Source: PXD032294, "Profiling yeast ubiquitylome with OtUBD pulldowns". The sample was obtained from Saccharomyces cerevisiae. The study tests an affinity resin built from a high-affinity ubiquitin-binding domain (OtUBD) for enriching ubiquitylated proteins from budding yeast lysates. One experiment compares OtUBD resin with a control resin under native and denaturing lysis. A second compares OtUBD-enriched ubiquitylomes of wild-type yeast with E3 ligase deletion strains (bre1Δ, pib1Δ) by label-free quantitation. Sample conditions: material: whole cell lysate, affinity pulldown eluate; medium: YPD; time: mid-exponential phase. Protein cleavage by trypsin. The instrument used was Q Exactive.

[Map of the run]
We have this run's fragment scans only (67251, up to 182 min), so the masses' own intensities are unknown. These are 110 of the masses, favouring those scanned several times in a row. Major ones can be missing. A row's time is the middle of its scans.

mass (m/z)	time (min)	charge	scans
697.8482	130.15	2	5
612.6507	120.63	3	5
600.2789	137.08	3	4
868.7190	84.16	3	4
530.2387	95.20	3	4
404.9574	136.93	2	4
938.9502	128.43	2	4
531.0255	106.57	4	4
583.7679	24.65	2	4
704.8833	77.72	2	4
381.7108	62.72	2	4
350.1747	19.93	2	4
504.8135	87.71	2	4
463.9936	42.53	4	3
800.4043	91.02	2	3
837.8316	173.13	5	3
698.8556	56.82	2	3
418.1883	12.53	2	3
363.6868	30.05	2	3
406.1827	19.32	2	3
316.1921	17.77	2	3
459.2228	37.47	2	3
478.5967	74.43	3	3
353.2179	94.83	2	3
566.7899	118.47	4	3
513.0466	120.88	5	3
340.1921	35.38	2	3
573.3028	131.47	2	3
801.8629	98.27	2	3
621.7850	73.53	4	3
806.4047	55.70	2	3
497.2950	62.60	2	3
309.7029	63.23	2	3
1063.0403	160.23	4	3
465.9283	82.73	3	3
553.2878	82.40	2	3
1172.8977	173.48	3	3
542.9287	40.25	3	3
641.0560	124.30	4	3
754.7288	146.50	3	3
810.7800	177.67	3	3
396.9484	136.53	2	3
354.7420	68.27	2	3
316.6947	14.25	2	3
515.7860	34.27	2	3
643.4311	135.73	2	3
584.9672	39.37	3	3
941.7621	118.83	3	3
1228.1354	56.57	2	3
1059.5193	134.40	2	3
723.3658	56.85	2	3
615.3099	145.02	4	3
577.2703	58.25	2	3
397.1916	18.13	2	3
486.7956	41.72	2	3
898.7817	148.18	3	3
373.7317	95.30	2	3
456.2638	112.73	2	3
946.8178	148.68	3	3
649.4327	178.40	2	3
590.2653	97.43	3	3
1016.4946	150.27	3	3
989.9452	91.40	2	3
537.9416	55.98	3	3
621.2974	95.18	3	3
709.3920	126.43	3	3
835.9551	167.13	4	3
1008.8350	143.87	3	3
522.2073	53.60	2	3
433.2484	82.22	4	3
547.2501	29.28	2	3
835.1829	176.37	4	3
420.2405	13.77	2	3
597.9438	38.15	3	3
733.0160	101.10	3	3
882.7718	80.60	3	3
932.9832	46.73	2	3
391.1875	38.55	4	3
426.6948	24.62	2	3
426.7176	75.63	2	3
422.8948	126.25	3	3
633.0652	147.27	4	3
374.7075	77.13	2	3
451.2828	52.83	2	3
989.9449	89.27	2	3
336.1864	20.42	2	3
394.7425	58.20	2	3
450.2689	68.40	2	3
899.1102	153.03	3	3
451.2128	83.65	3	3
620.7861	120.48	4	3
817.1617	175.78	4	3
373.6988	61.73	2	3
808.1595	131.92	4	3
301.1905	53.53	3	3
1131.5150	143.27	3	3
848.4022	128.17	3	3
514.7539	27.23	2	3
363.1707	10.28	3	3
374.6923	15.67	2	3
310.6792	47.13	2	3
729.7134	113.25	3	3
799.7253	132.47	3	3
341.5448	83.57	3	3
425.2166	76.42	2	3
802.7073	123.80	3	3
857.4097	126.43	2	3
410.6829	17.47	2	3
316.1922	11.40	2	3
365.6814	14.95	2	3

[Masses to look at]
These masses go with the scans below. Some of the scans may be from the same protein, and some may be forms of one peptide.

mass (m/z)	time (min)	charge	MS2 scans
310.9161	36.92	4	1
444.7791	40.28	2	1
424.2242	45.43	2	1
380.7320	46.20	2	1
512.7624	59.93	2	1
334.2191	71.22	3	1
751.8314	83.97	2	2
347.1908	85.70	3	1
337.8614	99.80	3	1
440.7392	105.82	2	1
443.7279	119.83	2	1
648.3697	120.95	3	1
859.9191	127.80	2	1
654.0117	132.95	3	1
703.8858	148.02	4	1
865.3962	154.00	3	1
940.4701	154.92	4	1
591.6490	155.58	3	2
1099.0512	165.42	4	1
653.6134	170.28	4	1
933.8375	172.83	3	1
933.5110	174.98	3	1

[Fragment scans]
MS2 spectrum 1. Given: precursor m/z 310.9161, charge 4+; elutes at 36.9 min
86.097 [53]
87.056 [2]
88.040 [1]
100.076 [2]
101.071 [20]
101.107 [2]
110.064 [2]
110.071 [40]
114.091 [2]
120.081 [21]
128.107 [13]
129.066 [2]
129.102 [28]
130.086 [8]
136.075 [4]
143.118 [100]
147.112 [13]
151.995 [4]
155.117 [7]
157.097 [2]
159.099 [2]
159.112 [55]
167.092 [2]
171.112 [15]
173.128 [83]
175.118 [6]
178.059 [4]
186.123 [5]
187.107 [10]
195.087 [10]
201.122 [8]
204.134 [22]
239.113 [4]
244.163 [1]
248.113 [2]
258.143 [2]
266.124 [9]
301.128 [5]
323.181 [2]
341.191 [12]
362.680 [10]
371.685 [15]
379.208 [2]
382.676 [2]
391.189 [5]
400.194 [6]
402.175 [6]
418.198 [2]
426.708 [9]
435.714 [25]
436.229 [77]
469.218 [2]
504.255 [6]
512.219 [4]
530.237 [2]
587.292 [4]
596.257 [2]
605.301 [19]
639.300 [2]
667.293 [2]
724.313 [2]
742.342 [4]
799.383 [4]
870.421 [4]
Annotated peaks: 86.097: L/I immonium, 101.071: internal-AG-CO, 101.107: K immonium, 110.071: H immonium, 129.066: internal-AG, 129.102: y1-H2O, 130.086: y1-NH3, 136.075: Y immonium, 143.118: internal-GI-CO, 147.112: y1, 157.097: internal-VG, 167.092: internal-GH-CO, 171.112: internal-GI, 173.128: a2, 186.123: y2-H2O, 187.107: y2-NH3, 195.087: internal-GH, 201.122: b2, 204.134: y2, 239.113: internal-HT, 258.143: b3, 266.124: internal-AGH, 301.128: internal-YH, 323.181: y3-H2O, 341.191: y3, 362.680: y6-H2O++, 371.685: y6++, 379.208: internal-IAGH, 391.189: y7-H2O++, 400.194: y7++, 402.175: internal-HTY, 426.708: y8-H2O++, 435.714: y8++, 504.255: y4, 587.292: y5-H2O, 605.301: y5, 799.383: y7, 870.421: y8
Interpretation: TVGIAGHTYHGK
P(correct): 99%
From: Alpha-factor-transporting ATPase (STE6, P12866)

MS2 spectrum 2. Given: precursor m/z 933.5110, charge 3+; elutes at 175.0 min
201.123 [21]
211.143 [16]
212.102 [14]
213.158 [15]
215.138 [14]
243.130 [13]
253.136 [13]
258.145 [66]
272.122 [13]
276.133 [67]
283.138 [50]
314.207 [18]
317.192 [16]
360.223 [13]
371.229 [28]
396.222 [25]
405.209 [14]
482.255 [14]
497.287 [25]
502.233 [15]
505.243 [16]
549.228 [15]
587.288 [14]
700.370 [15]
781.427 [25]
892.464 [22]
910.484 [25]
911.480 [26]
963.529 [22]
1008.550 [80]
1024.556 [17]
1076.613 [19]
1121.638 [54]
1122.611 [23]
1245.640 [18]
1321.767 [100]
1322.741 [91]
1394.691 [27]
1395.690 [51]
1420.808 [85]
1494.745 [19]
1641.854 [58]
Annotated peaks: 258.145: internal-ISG, 314.207: internal-TVL, 360.223: y3, 371.229: internal-LISG, 405.209: internal-ISGF, 497.287: y4, 549.228: b5, 781.427: y7, 892.464: y8-NH3, 1008.550: y9, 1121.638: y10, 1321.767: y12, 1420.808: y13
Interpretation: GDFQTVLISGFNVVSLLVQNGLHNVK
P(correct): 90%
From: V-type proton ATPase subunit H (VMA13, P41807)

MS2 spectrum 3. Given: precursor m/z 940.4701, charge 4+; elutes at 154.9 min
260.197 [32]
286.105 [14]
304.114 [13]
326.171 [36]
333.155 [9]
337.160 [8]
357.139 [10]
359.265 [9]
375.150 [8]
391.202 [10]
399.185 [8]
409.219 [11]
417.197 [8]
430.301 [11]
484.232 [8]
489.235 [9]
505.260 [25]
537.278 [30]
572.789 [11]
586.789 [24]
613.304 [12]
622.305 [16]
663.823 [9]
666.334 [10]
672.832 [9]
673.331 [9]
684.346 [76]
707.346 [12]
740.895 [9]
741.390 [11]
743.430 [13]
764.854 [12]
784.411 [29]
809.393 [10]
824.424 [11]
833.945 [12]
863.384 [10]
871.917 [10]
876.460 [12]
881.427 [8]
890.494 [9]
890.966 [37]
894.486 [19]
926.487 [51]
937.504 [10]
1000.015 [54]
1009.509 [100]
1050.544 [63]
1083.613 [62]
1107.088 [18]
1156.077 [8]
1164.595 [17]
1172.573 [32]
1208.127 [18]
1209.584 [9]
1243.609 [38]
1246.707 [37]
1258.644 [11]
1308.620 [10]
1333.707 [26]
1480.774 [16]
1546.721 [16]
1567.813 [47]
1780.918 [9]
Annotated peaks: 260.197: y2, 286.105: internal-TSD-H2O, 304.114: internal-TSD, 326.171: internal-PLD, 333.155: internal-FAN, 337.160: internal-AHQ, 359.265: y3, 375.150: internal-ATSD, 391.202: b7++, 409.219: b4, 417.197: internal-TSDL, 430.301: y4, 484.232: internal-AHQF, 489.235: internal-PLDY, 505.260: b9++, 537.278: b5, 586.789: b10++, 613.304: b11-H2O++, 622.305: b11++, 663.823: b12-H2O++, 666.334: b6-H2O, 672.832: b12++, 673.331: b12++ M+1, 684.346: b6, 707.346: b13-H2O++, 740.895: y13++, 741.390: y13++ M+1, 743.430: y7, 764.854: b14-H2O++, 784.411: y14++, 833.945: y15++, 871.917: b16-H2O++, 876.460: b8-H2O, 890.966: y16++, 894.486: b8, 926.487: y17++, 1000.015: y18++, 1009.509: b9, 1050.544: y19++, 1083.613: y10, 1107.088: y20++, 1156.077: y21-NH3++, 1164.595: y21++, 1172.573: b10, 1208.127: y22++, 1243.609: b11, 1258.644: y23++, 1333.707: y12, 1480.774: y13, 1546.721: b14, 1567.813: y14, 1780.918: y16
Interpretation: TVAHQFPLDYATSDLTFANVSFSYPSRPSEAVLK
P(correct): 99%
From: Alpha-factor-transporting ATPase (STE6, P12866)

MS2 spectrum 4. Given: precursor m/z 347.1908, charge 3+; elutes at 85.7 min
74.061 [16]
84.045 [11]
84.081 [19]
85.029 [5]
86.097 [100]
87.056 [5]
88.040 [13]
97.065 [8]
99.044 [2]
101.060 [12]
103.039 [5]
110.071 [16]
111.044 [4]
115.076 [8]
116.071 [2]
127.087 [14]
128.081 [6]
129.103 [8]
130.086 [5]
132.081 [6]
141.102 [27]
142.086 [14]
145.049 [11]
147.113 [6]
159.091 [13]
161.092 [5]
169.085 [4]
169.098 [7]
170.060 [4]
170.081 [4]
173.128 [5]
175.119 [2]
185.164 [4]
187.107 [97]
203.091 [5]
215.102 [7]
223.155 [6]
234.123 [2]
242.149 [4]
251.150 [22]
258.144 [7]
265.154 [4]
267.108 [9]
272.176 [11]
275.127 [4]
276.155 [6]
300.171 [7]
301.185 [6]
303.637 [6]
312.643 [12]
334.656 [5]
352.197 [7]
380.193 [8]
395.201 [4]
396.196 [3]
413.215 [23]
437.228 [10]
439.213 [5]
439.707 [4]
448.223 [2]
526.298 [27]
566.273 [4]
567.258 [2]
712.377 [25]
Annotated peaks: 74.061: y1++, 84.045: E-H2O immonium, 84.081: K-NH3 immonium, 86.097: L/I immonium, 88.040: a1, 110.071: H immonium, 129.103: y1-H2O, 130.086: y1-NH3, 147.113: y1, 159.091: W immonium, 187.107: a2, 215.102: b2, 223.155: internal-LH-CO, 251.150: internal-LH, 258.144: y2-H2O, 267.108: internal-HE, 272.176: internal-IW-CO, 276.155: y2, 300.171: internal-IW, 380.193: internal-LHE, 395.201: y3-H2O, 413.215: y3, 437.228: internal-WLH, 526.298: y4, 566.273: internal-WLHE, 712.377: y5
Interpretation: DVIWLHEK
P(correct): 99%
From: V-type proton ATPase subunit H (VMA13, P41807)

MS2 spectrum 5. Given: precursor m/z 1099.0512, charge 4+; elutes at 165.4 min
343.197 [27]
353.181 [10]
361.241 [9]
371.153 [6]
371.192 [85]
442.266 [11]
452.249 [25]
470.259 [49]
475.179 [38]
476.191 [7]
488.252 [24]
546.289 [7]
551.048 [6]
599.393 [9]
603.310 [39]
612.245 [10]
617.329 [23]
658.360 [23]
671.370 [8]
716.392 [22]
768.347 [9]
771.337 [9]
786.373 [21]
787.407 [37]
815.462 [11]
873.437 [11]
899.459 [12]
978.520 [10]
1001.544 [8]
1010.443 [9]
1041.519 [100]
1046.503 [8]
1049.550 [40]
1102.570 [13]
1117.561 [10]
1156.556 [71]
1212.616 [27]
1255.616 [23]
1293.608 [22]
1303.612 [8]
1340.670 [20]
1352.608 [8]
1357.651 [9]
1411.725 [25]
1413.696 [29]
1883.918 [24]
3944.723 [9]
Annotated peaks: 343.197: a4, 353.181: b4-H2O, 361.241: y3, 371.153: internal-DPAS, 371.192: b4, 442.266: a5, 452.249: b5-H2O, 470.259: b5, 475.179: internal-PFDD, 671.370: y5, 873.437: y7, 1041.519: y9, 1156.556: y10, 1255.616: b12, 1303.612: b24++, 1413.696: y13
Interpretation: SSPVVPFDDPTLLFANAGM[+15.9949]NQYKPIFLGTVDPASDFYTLK isolated at M+1
P(correct): 80%
Not ruled out: none of these [20%]
From: Alanine--tRNA ligase, mitochondrial (ALA1, P40825), if the peptide is right

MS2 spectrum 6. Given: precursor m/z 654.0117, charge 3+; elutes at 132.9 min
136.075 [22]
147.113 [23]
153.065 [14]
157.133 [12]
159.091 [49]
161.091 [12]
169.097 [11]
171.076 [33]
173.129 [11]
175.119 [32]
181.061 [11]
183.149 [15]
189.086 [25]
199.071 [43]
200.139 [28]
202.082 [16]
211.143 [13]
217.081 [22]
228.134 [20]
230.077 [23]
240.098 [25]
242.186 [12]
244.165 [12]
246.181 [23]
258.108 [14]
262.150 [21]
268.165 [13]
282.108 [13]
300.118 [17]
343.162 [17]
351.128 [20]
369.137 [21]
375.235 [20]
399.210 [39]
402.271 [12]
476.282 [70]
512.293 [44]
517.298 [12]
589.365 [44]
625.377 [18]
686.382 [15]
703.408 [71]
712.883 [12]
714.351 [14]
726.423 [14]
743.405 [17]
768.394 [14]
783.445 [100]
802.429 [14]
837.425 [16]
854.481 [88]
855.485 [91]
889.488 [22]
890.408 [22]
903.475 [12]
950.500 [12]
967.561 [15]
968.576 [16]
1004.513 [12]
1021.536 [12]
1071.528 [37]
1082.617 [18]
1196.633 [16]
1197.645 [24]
Annotated peaks: 159.091: W immonium, 175.119: y1, 242.186: b2, 375.235: y3, 476.282: y4, 589.365: y5, 686.382: y6-NH3, 703.408: y6, 889.488: y7, 1004.513: y8, 1071.528: b10
Interpretation: IKIDGTDVNDWNLTSLR
P(correct): 99%
From: Alpha-factor-transporting ATPase (STE6, P12866)
Likely also present: ESTSENLDNLAGTILHSR [z=3] - 217.081: b2, 262.150: y2, 399.210: y3, 512.293: y4, 625.377: y5, 726.423: y6, 783.445: y7, 854.481: y8, 967.561: y9, 1196.633: y11

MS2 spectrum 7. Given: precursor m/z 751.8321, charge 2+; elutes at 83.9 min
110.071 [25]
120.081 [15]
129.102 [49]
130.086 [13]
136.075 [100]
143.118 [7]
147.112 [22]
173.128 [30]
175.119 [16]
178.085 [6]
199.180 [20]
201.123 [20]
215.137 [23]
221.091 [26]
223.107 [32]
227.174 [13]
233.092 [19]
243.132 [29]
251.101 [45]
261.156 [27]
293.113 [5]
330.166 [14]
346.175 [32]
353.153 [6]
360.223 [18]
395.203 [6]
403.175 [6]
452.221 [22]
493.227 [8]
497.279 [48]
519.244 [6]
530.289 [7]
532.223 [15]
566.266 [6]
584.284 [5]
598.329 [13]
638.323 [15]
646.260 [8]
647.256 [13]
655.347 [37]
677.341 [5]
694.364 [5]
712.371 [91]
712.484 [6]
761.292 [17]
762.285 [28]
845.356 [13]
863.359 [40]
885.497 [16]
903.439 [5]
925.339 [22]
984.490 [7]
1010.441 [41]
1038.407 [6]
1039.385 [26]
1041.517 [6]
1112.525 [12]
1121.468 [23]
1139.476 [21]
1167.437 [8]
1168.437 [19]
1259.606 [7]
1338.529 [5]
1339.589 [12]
Annotated peaks: 110.071: H immonium, 120.081: F immonium, 129.102: y1-H2O, 130.086: y1-NH3, 136.075: Y immonium, 147.112: y1, 173.128: internal-SI-CO, 201.123: internal-SI, 215.137: internal-IE-CO, 223.107: a2, 233.092: b2-H2O, 243.132: internal-IE, 251.101: b2, 261.156: y2, 330.166: internal-SIE, 346.175: b3-H2O, 353.153: internal-GGTH, 360.223: y3, 395.203: internal-GTHV, 452.221: internal-THVN, 493.227: b4, 497.279: y4, 598.329: y5, 638.323: y6-NH3, 655.347: y6, 694.364: y7-H2O, 712.371: y7, 845.356: y8-H2O, 863.359: y8, 1010.441: y9, 1121.468: y10-H2O, 1139.476: y10, 1338.529: b12-H2O, 1339.589: y12
Interpretation: YSIEFC[+47.9847]GGTHVNK
P(correct): 90%
From: Alanine--tRNA ligase, mitochondrial (ALA1, P40825)

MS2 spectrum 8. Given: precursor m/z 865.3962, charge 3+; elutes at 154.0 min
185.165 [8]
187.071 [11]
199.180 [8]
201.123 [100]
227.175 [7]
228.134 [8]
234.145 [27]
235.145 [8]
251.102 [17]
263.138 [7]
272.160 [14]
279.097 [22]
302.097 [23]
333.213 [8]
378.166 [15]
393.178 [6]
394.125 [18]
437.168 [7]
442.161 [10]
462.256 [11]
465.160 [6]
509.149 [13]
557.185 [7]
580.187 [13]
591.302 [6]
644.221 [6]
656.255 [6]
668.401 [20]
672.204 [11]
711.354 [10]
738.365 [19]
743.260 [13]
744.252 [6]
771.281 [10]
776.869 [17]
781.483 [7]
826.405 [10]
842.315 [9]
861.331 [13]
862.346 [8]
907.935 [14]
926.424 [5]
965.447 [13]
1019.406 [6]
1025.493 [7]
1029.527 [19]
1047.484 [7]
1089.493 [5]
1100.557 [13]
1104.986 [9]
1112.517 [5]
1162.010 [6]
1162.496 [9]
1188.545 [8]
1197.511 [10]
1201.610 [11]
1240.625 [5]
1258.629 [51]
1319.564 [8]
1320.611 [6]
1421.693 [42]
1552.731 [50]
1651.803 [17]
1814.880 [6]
Annotated peaks: 187.071: internal-AD, 201.123: b2, 234.145: y2, 235.145: internal-YV-CO, 251.102: internal-DY-CO, 263.138: internal-YV, 272.160: b3, 279.097: internal-DY, 302.097: internal-ADD, 333.213: y3, 378.166: internal-DYV, 393.178: internal-YGTA, 394.125: internal-DDY, 442.161: internal-YDY, 462.256: y4, 465.160: internal-ADDY, 509.149: internal-DDYD, 557.185: internal-DYDY, 591.302: y5, 711.354: y12++, 738.365: y6, 776.869: y13++, 826.405: y14++, 907.935: y15++, 965.447: y16++, 1029.527: y8, 1100.557: y9, 1162.010: y19++, 1201.610: y10, 1240.625: y11-H2O, 1258.629: y11, 1421.693: y12, 1552.731: y13, 1651.803: y14, 1814.880: y15
Interpretation: SLADDYDYVMYGTAYKFEEVSK
P(correct): 99%
From: DNA-directed RNA polymerases I, II, and III subunit RPABC3 (RPB8, P20436)

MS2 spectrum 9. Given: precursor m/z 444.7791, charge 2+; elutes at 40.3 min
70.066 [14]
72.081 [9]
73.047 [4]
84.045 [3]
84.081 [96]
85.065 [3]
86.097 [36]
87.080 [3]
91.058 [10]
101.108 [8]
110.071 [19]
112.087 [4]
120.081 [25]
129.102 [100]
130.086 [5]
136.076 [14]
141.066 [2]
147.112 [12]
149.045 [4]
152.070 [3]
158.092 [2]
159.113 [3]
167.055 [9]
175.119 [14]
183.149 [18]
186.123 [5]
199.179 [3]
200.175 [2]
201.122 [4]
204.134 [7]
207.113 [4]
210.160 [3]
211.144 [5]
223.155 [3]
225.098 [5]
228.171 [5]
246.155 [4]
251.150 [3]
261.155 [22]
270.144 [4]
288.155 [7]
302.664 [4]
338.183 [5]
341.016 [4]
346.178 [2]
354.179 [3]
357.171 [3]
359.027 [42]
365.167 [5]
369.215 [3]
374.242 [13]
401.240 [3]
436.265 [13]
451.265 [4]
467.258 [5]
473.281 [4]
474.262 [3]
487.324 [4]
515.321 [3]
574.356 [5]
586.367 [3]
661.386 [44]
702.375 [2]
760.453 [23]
Annotated peaks: 72.081: V immonium, 84.081: K-NH3 immonium, 86.097: L/I immonium, 101.108: a1, 129.102: y1-H2O, 130.086: y1-NH3, 147.112: y1, 186.123: y2-H2O, 200.175: a2, 204.134: y2, 210.160: b2-H2O, 211.144: b2-NH3, 228.171: b2, 261.155: y3, 270.144: internal-SSI-H2O, 288.155: internal-SSI, 374.242: y4, 401.240: internal-SSII, 436.265: p-NH3++, 487.324: y5, 515.321: b5, 574.356: y6, 661.386: y7, 760.453: y8
Interpretation: KVSSIIGGK
P(correct): 99%
From: Alanine--tRNA ligase, mitochondrial (ALA1, P40825)

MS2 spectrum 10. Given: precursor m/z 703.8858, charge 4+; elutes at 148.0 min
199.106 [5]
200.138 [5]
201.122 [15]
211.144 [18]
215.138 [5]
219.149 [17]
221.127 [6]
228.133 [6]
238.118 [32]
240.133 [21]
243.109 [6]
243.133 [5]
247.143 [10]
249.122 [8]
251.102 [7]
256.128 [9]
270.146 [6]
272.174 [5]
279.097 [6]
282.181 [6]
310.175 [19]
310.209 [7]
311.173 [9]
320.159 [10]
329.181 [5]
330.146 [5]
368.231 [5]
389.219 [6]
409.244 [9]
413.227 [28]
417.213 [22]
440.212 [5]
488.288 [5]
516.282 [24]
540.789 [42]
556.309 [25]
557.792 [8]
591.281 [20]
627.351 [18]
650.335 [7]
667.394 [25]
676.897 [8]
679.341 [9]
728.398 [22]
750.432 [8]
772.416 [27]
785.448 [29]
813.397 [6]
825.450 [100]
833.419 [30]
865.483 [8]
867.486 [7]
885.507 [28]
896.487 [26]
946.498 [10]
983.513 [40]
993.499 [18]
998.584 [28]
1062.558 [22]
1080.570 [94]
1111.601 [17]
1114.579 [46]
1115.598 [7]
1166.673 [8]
Annotated peaks: 199.106: internal-PT, 200.138: internal-NL-CO, 201.122: internal-SI, 211.144: internal-PI, 215.138: internal-LT, 219.149: internal-FV-CO, 221.127: internal-TF-CO, 228.133: internal-NL, 238.118: internal-PSA-H2O, 240.133: b2-H2O, 243.109: internal-QN, 247.143: internal-FV, 249.122: internal-TF, 256.128: internal-PSA, 270.146: y4-NH3++, 310.175: y2, 311.173: internal-SIQ-H2O, 320.159: internal-TFA, 329.181: internal-SIQ, 368.231: b3-H2O, 409.244: y3, 413.227: y7++, 417.213: internal-PTAF, 516.282: internal-PTAFV, 540.789: y10++, 556.309: y4, 627.351: y5, 667.394: b12-H2O++, 679.341: internal-PTAFVY, 728.398: y6, 785.448: b14++, 825.450: y7, 896.487: y8, 983.513: y9, 1062.558: y10-H2O, 1080.570: y10
Interpretation: EKKPIVSIQNLTFAYPSAPTAFVYK
P(correct): 90%
From: Alpha-factor-transporting ATPase (STE6, P12866)

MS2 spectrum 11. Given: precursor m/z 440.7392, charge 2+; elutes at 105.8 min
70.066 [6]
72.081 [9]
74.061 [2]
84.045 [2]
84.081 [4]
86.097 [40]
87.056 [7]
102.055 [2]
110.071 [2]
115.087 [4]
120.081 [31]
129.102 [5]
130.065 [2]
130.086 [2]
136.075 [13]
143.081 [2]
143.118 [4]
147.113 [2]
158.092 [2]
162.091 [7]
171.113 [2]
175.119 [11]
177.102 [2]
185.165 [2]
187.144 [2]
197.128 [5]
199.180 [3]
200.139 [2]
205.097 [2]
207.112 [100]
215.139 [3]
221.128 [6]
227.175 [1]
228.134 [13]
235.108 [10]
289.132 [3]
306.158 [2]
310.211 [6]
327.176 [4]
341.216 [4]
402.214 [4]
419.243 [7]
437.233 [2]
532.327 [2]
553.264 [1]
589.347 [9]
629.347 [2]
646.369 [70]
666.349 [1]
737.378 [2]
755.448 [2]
Annotated peaks: 86.097: L/I immonium, 120.081: F immonium, 143.118: internal-GL-CO, 158.092: y1-NH3, 171.113: internal-GL, 175.119: y1, 177.102: internal-FG-CO, 199.180: internal-LL-CO, 205.097: internal-FG, 207.112: a2, 227.175: internal-LL, 228.134: internal-GGL, 235.108: b2, 289.132: y2-NH3, 306.158: y2, 341.216: internal-GGLL, 402.214: y3-NH3, 419.243: y3, 532.327: y4, 589.347: y5, 629.347: y6-NH3, 646.369: y6
Interpretation: SFGGLLMR
P(correct): 99%
From: DNA-directed RNA polymerases I, II, and III subunit RPABC3 (RPB8, P20436)

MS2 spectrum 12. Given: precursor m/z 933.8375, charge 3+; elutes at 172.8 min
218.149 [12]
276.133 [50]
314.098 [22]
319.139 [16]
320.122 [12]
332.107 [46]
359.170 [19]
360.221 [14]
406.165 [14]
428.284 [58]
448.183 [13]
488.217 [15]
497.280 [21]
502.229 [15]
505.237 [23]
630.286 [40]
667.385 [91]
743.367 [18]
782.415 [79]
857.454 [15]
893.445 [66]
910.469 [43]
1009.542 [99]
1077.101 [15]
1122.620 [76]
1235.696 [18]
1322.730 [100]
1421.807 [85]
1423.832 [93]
Relative to scan 2, this peptide measures about 0.98 Da heavier. Shared peaks include scan 2's y3 and y4. Moved by the same mass: scan 2's y7 to 782.415, y9 to 1009.542, y10 to 1122.620, y12 to 1322.730, y13 to 1421.807.
Annotated peaks: 276.133: internal-FQ, 319.139: internal-GFN, 320.122: b3, 360.221: y3, 448.183: b4, 497.280: y4, 630.286: b6-H2O, 667.385: y6, 743.367: b7-H2O, 782.415: y7, 893.445: y8-NH3, 910.469: y8, 1009.542: y9, 1122.620: y10, 1235.696: y11, 1322.730: y12, 1421.807: y13
Interpretation: GDFQTVLISGFNVVSLLVQN[+0.9840]GLHNVK
P(correct): 90%
From: V-type proton ATPase subunit H (VMA13, P41807)

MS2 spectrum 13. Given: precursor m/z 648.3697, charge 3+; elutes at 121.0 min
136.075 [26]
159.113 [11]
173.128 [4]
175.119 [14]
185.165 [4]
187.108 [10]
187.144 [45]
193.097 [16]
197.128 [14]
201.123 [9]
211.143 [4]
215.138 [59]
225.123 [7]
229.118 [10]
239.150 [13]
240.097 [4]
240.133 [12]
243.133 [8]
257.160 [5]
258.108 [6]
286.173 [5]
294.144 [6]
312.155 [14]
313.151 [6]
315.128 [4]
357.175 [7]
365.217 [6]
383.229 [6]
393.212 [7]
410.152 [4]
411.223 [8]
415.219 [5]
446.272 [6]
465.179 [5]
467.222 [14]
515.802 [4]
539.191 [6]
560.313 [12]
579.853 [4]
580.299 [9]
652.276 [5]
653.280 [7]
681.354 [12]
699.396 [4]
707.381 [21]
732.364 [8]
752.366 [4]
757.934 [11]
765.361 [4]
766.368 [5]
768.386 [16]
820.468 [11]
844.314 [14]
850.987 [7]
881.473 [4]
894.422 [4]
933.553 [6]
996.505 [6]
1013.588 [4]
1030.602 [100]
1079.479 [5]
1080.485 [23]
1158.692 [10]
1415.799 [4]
Annotated peaks: 159.113: internal-SV-CO, 173.128: internal-IS-CO, 175.119: y1, 187.108: internal-SV, 201.123: internal-IS, 211.143: internal-PL, 215.138: a2, 225.123: b2-H2O, 229.118: internal-VE, 240.097: internal-EQ-H2O, 243.133: b2, 257.160: internal-QK, 258.108: internal-EQ, 286.173: internal-SVV, 312.155: b3-H2O, 357.175: internal-VEQ, 411.223: b4-H2O, 415.219: internal-SVVE, 446.272: y4, 515.802: y9++, 560.313: y5, 579.853: y10++, 699.396: y12-H2O++, 707.381: y6, 757.934: y13++, 768.386: b7-NH3, 820.468: y7, 850.987: y15++, 933.553: y8, 1013.588: y9-NH3, 1030.602: y9, 1158.692: y10, 1415.799: y12
Interpretation: EISVVEQKPLLFNGTIR
P(correct): 99%
From: Alpha-factor-transporting ATPase (STE6, P12866)

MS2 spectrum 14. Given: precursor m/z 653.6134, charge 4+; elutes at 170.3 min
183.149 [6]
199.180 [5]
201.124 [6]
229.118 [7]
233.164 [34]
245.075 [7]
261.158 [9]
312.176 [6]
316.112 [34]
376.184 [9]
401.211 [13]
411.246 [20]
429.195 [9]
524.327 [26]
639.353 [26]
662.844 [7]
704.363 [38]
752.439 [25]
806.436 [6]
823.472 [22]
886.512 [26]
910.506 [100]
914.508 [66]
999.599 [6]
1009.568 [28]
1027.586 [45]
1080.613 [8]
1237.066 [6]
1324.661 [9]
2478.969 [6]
Annotated peaks: 201.124: internal-LD-CO, 229.118: internal-LD, 233.164: internal-FI-CO, 245.075: internal-DE, 261.158: internal-FI, 312.176: y2, 316.112: internal-DEA, 376.184: internal-FLD, 401.211: b7++, 411.246: y3, 429.195: internal-LDEA, 524.327: y4, 639.353: y5, 662.844: y12++, 704.363: b6, 752.439: y6, 806.436: y7-NH3, 823.472: y7, 886.512: a8, 910.506: y8, 914.508: b8, 1009.568: y9, 1027.586: b9, 1080.613: y10, 1324.661: y12
Interpretation: AFIRDTPILFLDEAVSALDIVHR
P(correct): 99%
From: Alpha-factor-transporting ATPase (STE6, P12866)

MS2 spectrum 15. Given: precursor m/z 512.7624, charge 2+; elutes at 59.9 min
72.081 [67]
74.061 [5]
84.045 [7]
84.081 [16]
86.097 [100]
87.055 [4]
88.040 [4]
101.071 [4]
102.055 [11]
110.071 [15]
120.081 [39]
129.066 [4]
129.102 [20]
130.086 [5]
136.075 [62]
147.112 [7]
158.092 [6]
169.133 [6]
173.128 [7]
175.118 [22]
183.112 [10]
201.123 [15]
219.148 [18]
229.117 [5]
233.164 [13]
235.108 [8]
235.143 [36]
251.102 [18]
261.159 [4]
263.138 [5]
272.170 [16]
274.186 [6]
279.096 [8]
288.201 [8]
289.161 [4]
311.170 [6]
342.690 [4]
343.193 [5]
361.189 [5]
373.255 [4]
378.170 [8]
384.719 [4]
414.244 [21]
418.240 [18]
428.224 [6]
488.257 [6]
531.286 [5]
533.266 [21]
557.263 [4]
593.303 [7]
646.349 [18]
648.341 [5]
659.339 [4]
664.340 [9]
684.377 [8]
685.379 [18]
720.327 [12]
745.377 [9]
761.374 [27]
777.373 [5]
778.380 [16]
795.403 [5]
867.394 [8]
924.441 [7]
Annotated peaks: none
Interpretation: unassigned

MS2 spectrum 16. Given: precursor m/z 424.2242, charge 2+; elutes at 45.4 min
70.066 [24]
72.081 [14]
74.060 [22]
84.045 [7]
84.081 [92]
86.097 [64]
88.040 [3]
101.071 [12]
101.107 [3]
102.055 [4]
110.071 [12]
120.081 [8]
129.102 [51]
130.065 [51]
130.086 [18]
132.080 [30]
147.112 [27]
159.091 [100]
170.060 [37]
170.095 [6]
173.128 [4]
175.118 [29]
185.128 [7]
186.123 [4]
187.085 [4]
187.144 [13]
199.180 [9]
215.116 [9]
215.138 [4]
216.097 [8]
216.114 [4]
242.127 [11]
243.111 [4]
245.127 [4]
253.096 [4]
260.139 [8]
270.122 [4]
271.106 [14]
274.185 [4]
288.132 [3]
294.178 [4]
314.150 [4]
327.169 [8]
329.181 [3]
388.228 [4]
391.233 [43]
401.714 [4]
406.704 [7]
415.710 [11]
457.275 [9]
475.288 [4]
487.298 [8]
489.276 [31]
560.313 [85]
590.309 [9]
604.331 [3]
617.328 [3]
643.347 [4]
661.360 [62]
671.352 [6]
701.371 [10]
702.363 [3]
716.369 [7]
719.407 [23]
Annotated peaks: 72.081: V immonium, 74.060: T immonium, 159.091: W immonium, 175.118: y1, 260.139: a2, 270.122: b2-H2O, 274.185: y2, 288.132: b2, 388.228: y3, 415.710: p-NH3++, 489.276: y4, 560.313: y5, 643.347: y6-H2O, 661.360: y6
Interpretation: WTATNVR
P(correct): 99%
From: Alanine--tRNA ligase, mitochondrial (ALA1, P40825)

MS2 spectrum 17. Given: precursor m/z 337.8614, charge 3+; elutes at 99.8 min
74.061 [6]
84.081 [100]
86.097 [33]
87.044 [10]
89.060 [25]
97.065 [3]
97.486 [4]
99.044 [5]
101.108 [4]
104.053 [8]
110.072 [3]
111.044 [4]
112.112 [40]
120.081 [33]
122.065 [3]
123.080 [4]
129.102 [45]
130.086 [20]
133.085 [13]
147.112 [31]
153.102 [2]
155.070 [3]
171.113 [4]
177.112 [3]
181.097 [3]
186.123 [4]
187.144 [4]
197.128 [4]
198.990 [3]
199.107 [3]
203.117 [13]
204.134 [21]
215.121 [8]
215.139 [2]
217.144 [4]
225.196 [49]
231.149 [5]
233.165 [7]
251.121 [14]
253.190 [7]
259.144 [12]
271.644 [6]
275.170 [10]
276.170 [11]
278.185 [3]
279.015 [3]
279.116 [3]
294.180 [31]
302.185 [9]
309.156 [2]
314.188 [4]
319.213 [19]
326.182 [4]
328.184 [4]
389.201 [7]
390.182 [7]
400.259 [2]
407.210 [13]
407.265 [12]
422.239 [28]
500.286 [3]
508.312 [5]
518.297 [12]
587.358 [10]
Annotated peaks: 74.061: y1++, 84.081: K-NH3 immonium, 86.097: L/I immonium, 101.108: a1, 104.053: M immonium, 120.081: F immonium, 129.102: y1-H2O, 130.086: y1-NH3, 147.112: y1, 204.134: y3++, 259.144: b2-NH3, 276.170: b2, 294.180: y2, 389.201: b3-H2O, 390.182: b3-NH3, 407.210: b3, 407.265: y3, 508.312: y4, 587.358: y5-H2O
Interpretation: KFMPTLFK
P(correct): 99%
From: V-type proton ATPase subunit H (VMA13, P41807)

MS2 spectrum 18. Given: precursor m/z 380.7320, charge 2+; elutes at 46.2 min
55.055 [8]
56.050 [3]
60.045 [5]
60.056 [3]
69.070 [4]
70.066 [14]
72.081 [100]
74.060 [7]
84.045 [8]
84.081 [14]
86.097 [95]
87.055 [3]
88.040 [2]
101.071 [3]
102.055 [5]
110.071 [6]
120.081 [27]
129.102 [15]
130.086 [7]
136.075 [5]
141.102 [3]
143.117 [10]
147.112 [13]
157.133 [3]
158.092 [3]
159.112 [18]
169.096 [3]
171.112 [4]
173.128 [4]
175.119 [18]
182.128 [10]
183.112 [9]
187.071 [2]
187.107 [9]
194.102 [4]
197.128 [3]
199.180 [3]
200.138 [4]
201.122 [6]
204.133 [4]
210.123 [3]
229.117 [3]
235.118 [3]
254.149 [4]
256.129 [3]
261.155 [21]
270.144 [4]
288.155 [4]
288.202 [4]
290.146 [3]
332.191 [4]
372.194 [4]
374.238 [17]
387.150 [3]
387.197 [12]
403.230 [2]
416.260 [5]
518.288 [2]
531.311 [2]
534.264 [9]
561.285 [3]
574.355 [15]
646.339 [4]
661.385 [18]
Compared with scan 9, the neutral mass is about 128.09 Da lighter. Shared peaks include that scan's y1, y2, y3, y4, y6 and y7.
Annotated peaks: 60.045: S immonium, 72.081: V immonium, 84.081: K-NH3 immonium, 86.097: L/I immonium, 129.102: y1-H2O, 130.086: y1-NH3, 143.117: internal-IG-CO, 147.112: y1, 159.112: a2, 169.096: b2-H2O, 171.112: internal-IG, 173.128: internal-SI-CO, 183.112: internal-SI-H2O, 187.107: b2, 201.122: internal-SI, 204.133: y2, 256.129: b3-H2O, 261.155: y3, 270.144: internal-SSI-H2O, 288.155: internal-SSI, 374.238: y4, 574.355: y6, 661.385: y7
Interpretation: VSSIIGGK
P(correct): 99%
From: Alanine--tRNA ligase, mitochondrial (ALA1, P40825)

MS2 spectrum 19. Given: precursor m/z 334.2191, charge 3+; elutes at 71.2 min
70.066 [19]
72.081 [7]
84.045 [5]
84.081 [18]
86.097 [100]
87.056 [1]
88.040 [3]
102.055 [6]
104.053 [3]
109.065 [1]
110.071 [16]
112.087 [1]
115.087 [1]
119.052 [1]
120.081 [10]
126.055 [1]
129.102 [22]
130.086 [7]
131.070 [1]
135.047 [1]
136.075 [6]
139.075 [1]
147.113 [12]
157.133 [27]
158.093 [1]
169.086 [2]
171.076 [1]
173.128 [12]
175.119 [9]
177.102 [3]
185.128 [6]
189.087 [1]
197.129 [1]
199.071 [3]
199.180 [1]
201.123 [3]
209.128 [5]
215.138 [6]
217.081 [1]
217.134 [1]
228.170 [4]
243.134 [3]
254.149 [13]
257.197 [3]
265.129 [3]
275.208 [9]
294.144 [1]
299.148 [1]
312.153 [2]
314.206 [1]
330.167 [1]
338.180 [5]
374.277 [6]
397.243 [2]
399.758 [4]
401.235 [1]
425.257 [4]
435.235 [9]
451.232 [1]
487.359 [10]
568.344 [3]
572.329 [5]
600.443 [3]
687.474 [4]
Annotated peaks: 72.081: V immonium, 84.045: E-H2O immonium, 84.081: K-NH3 immonium, 86.097: L/I immonium, 102.055: E immonium, 129.102: y1-H2O, 130.086: y1-NH3, 147.113: y1, 157.133: a2, 173.128: internal-SI-CO, 185.128: b2, 189.087: internal-ES-CO, 199.071: internal-ES-H2O, 201.123: internal-SI, 215.138: internal-LE-CO, 217.081: internal-ES, 228.170: internal-VK, 243.134: internal-LE, 257.197: y2-H2O, 275.208: y2, 312.153: internal-LES-H2O, 314.206: internal-SIL, 330.167: internal-LES, 374.277: y3, 399.758: y7-H2O++, 487.359: y4, 600.443: y5, 687.474: y6
Interpretation: ALESILVKK
P(correct): 99%
From: V-type proton ATPase subunit H (VMA13, P41807)

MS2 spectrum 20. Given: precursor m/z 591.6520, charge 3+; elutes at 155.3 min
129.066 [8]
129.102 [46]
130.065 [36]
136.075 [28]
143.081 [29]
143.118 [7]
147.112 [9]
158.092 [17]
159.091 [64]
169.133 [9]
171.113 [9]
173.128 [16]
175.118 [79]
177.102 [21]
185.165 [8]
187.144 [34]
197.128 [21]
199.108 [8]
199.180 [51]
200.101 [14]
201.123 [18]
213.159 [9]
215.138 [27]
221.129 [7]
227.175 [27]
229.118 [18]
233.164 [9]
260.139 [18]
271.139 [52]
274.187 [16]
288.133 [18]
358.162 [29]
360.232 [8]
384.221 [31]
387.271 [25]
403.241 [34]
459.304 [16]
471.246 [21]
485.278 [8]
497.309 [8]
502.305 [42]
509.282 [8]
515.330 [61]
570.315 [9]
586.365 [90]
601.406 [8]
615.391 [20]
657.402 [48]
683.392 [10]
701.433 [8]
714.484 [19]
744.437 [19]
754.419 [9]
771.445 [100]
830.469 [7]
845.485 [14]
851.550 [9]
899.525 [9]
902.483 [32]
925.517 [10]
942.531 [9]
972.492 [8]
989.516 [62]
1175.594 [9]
Annotated peaks: 143.081: b2, 158.092: y1-NH3, 159.091: W immonium, 175.118: y1, 185.165: internal-LV-CO, 187.144: internal-LT-CO, 197.128: internal-LT-H2O, 199.180: internal-LL-CO, 200.101: internal-AQ, 213.159: internal-LV, 215.138: internal-LT, 227.175: internal-LL, 260.139: internal-TW-CO, 271.139: b3, 274.187: y2, 288.133: internal-TW, 384.221: b4, 387.271: y3, 497.309: b5, 515.330: y4, 586.365: y5, 657.402: y6, 754.419: y7-NH3, 771.445: y7, 902.483: y8, 972.492: y9-NH3, 989.516: y9, 1175.594: y10
Interpretation: AAQLLTWSMNAAQLVR
P(correct): 99%
From: Alpha-factor-transporting ATPase (STE6, P12866)

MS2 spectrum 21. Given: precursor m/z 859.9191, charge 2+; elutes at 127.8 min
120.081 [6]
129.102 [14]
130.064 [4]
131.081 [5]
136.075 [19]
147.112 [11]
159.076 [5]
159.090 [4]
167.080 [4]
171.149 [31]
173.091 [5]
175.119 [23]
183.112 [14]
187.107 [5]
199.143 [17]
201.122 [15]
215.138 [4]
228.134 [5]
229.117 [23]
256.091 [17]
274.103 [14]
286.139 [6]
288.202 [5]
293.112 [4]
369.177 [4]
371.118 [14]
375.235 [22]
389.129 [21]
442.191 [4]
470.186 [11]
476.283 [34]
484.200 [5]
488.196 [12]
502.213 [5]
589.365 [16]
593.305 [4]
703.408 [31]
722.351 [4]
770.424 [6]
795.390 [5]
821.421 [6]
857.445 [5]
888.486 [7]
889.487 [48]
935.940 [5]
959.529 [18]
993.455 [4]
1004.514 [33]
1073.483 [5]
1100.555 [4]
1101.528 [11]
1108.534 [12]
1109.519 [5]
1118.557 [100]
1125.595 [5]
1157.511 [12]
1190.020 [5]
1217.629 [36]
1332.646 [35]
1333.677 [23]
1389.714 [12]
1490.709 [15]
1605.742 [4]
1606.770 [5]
Relative to scan 6, this peptide measures about 241.19 Da lighter. Shared peaks include scan 6's y1, y3, y4, y5, y6, y7 and y8.
Annotated peaks: 131.081: internal-GT-CO, 159.076: internal-GT, 159.090: W immonium, 175.119: y1, 201.122: a2, 215.138: internal-LT, 228.134: internal-NL, 229.117: b2, 256.091: internal-DGT-H2O, 274.103: internal-DGT, 286.139: b3, 288.202: y2, 369.177: b4-H2O, 375.235: y3, 389.129: internal-DGTD, 476.283: y4, 484.200: b5-H2O, 502.213: b5, 589.365: y5, 703.408: y6, 889.487: y7, 1004.514: y8, 1100.555: y9-H2O, 1101.528: y9-NH3, 1118.557: y9, 1217.629: y10, 1332.646: y11, 1490.709: y13, 1605.742: y14
Interpretation: IDGTDVNDWNLTSLR
P(correct): 99%
From: Alpha-factor-transporting ATPase (STE6, P12866)

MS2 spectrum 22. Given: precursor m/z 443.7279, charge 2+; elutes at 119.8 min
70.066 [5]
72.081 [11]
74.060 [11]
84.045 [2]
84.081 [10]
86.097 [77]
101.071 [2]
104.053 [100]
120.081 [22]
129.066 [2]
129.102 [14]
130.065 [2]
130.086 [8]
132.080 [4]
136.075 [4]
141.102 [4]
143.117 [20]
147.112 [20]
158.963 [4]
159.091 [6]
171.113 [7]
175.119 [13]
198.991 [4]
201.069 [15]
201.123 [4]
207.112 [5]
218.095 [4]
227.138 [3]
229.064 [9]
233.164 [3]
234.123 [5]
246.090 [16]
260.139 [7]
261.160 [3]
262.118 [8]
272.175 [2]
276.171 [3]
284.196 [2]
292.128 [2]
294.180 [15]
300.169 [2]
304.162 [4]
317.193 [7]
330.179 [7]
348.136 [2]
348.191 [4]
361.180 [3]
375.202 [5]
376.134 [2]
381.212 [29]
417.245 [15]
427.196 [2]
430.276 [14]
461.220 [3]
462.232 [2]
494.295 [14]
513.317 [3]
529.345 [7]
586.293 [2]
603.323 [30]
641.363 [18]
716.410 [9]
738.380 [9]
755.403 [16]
Annotated peaks: 84.081: K-NH3 immonium, 86.097: L/I immonium, 104.053: M immonium, 120.081: F immonium, 129.102: y1-H2O, 130.086: y1-NH3, 147.112: y1, 201.123: internal-LS, 218.095: a2, 229.064: b2-NH3, 233.164: internal-FL-CO, 234.123: internal-NF-CO, 246.090: b2, 261.160: internal-FL, 262.118: internal-NF, 276.171: y2-H2O, 294.180: y2, 330.179: internal-FLS-H2O, 348.191: internal-FLS, 375.202: internal-NFL, 376.134: b3-NH3, 381.212: y3, 462.232: internal-NFLS, 494.295: y4, 641.363: y5, 738.380: y6-NH3, 755.403: y6
Interpretation: MNFLSFK
P(correct): 99%
From: Alpha-factor-transporting ATPase (STE6, P12866)
Likely also present: GLIWLER [z=2] - 171.113: b2, 175.119: y1, 284.196: b3, 304.162: y2, 417.245: y3, 603.323: y4, 716.410: y5

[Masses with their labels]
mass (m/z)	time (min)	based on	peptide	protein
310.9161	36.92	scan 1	TVGIAGHTYHGK	STE6
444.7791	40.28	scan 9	KVSSIIGGK	ALA1
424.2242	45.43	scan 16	WTATNVR	ALA1
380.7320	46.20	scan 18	VSSIIGGK	ALA1
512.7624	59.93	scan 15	not assigned	-
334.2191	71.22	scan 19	ALESILVKK	VMA13
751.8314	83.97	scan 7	YSIEFC[+47.9847]GGTHVNK	ALA1
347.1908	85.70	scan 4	DVIWLHEK	VMA13
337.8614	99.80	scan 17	KFMPTLFK	VMA13
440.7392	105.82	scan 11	SFGGLLMR	RPB8
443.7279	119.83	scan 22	MNFLSFK	STE6
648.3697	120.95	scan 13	EISVVEQKPLLFNGTIR	STE6
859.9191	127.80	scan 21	IDGTDVNDWNLTSLR	STE6
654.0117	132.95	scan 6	IKIDGTDVNDWNLTSLR	STE6
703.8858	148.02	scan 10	EKKPIVSIQNLTFAYPSAPTAFVYK	STE6
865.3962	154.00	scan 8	SLADDYDYVMYGTAYKFEEVSK	RPB8
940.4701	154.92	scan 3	TVAHQFPLDYATSDLTFANVSFSYPSRPSEAVLK	STE6
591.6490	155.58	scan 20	AAQLLTWSMNAAQLVR	STE6
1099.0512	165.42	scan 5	SSPVVPFDDPTLLFANAGM[+15.9949]NQYKPIFLGTVDPASDFYTLK isolated at M+1 (uncertain)	ALA1, if the peptide is right
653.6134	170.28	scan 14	AFIRDTPILFLDEAVSALDIVHR	STE6
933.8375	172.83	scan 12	GDFQTVLISGFNVVSLLVQN[+0.9840]GLHNVK	VMA13
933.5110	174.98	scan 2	GDFQTVLISGFNVVSLLVQNGLHNVK	VMA13

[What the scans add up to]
- Scans 1, 3, 6, 10, 13, 14, 20, 21 and 22: 9 peptides of Alpha-factor-transporting ATPase (STE6, P12866). These scans cover residues 1-7, 212-227, 343-376, 519-541, 1035-1071, 1111-1127 and 1129-1145 of its 1290 residues.
- Scans 2, 4, 12, 17 and 19: 4 peptides of V-type proton ATPase subunit H (VMA13, P41807). These scans cover residues 46-54, 134-159 and 201-216 of its 478 residues.
- Scans 7, 9, 16 and 18: 4 peptides of Alanine--tRNA ligase, mitochondrial (ALA1, P40825). These scans cover residues 34-40, 739-751 and 940-948 of its 983 residues. Scan 5 may belong here too.
- Scans 8 and 11: 2 peptides of DNA-directed RNA polymerases I, II, and III subunit RPABC3 (RPB8, P20436). These scans cover residues 88-109 and 117-124 of its 146 residues.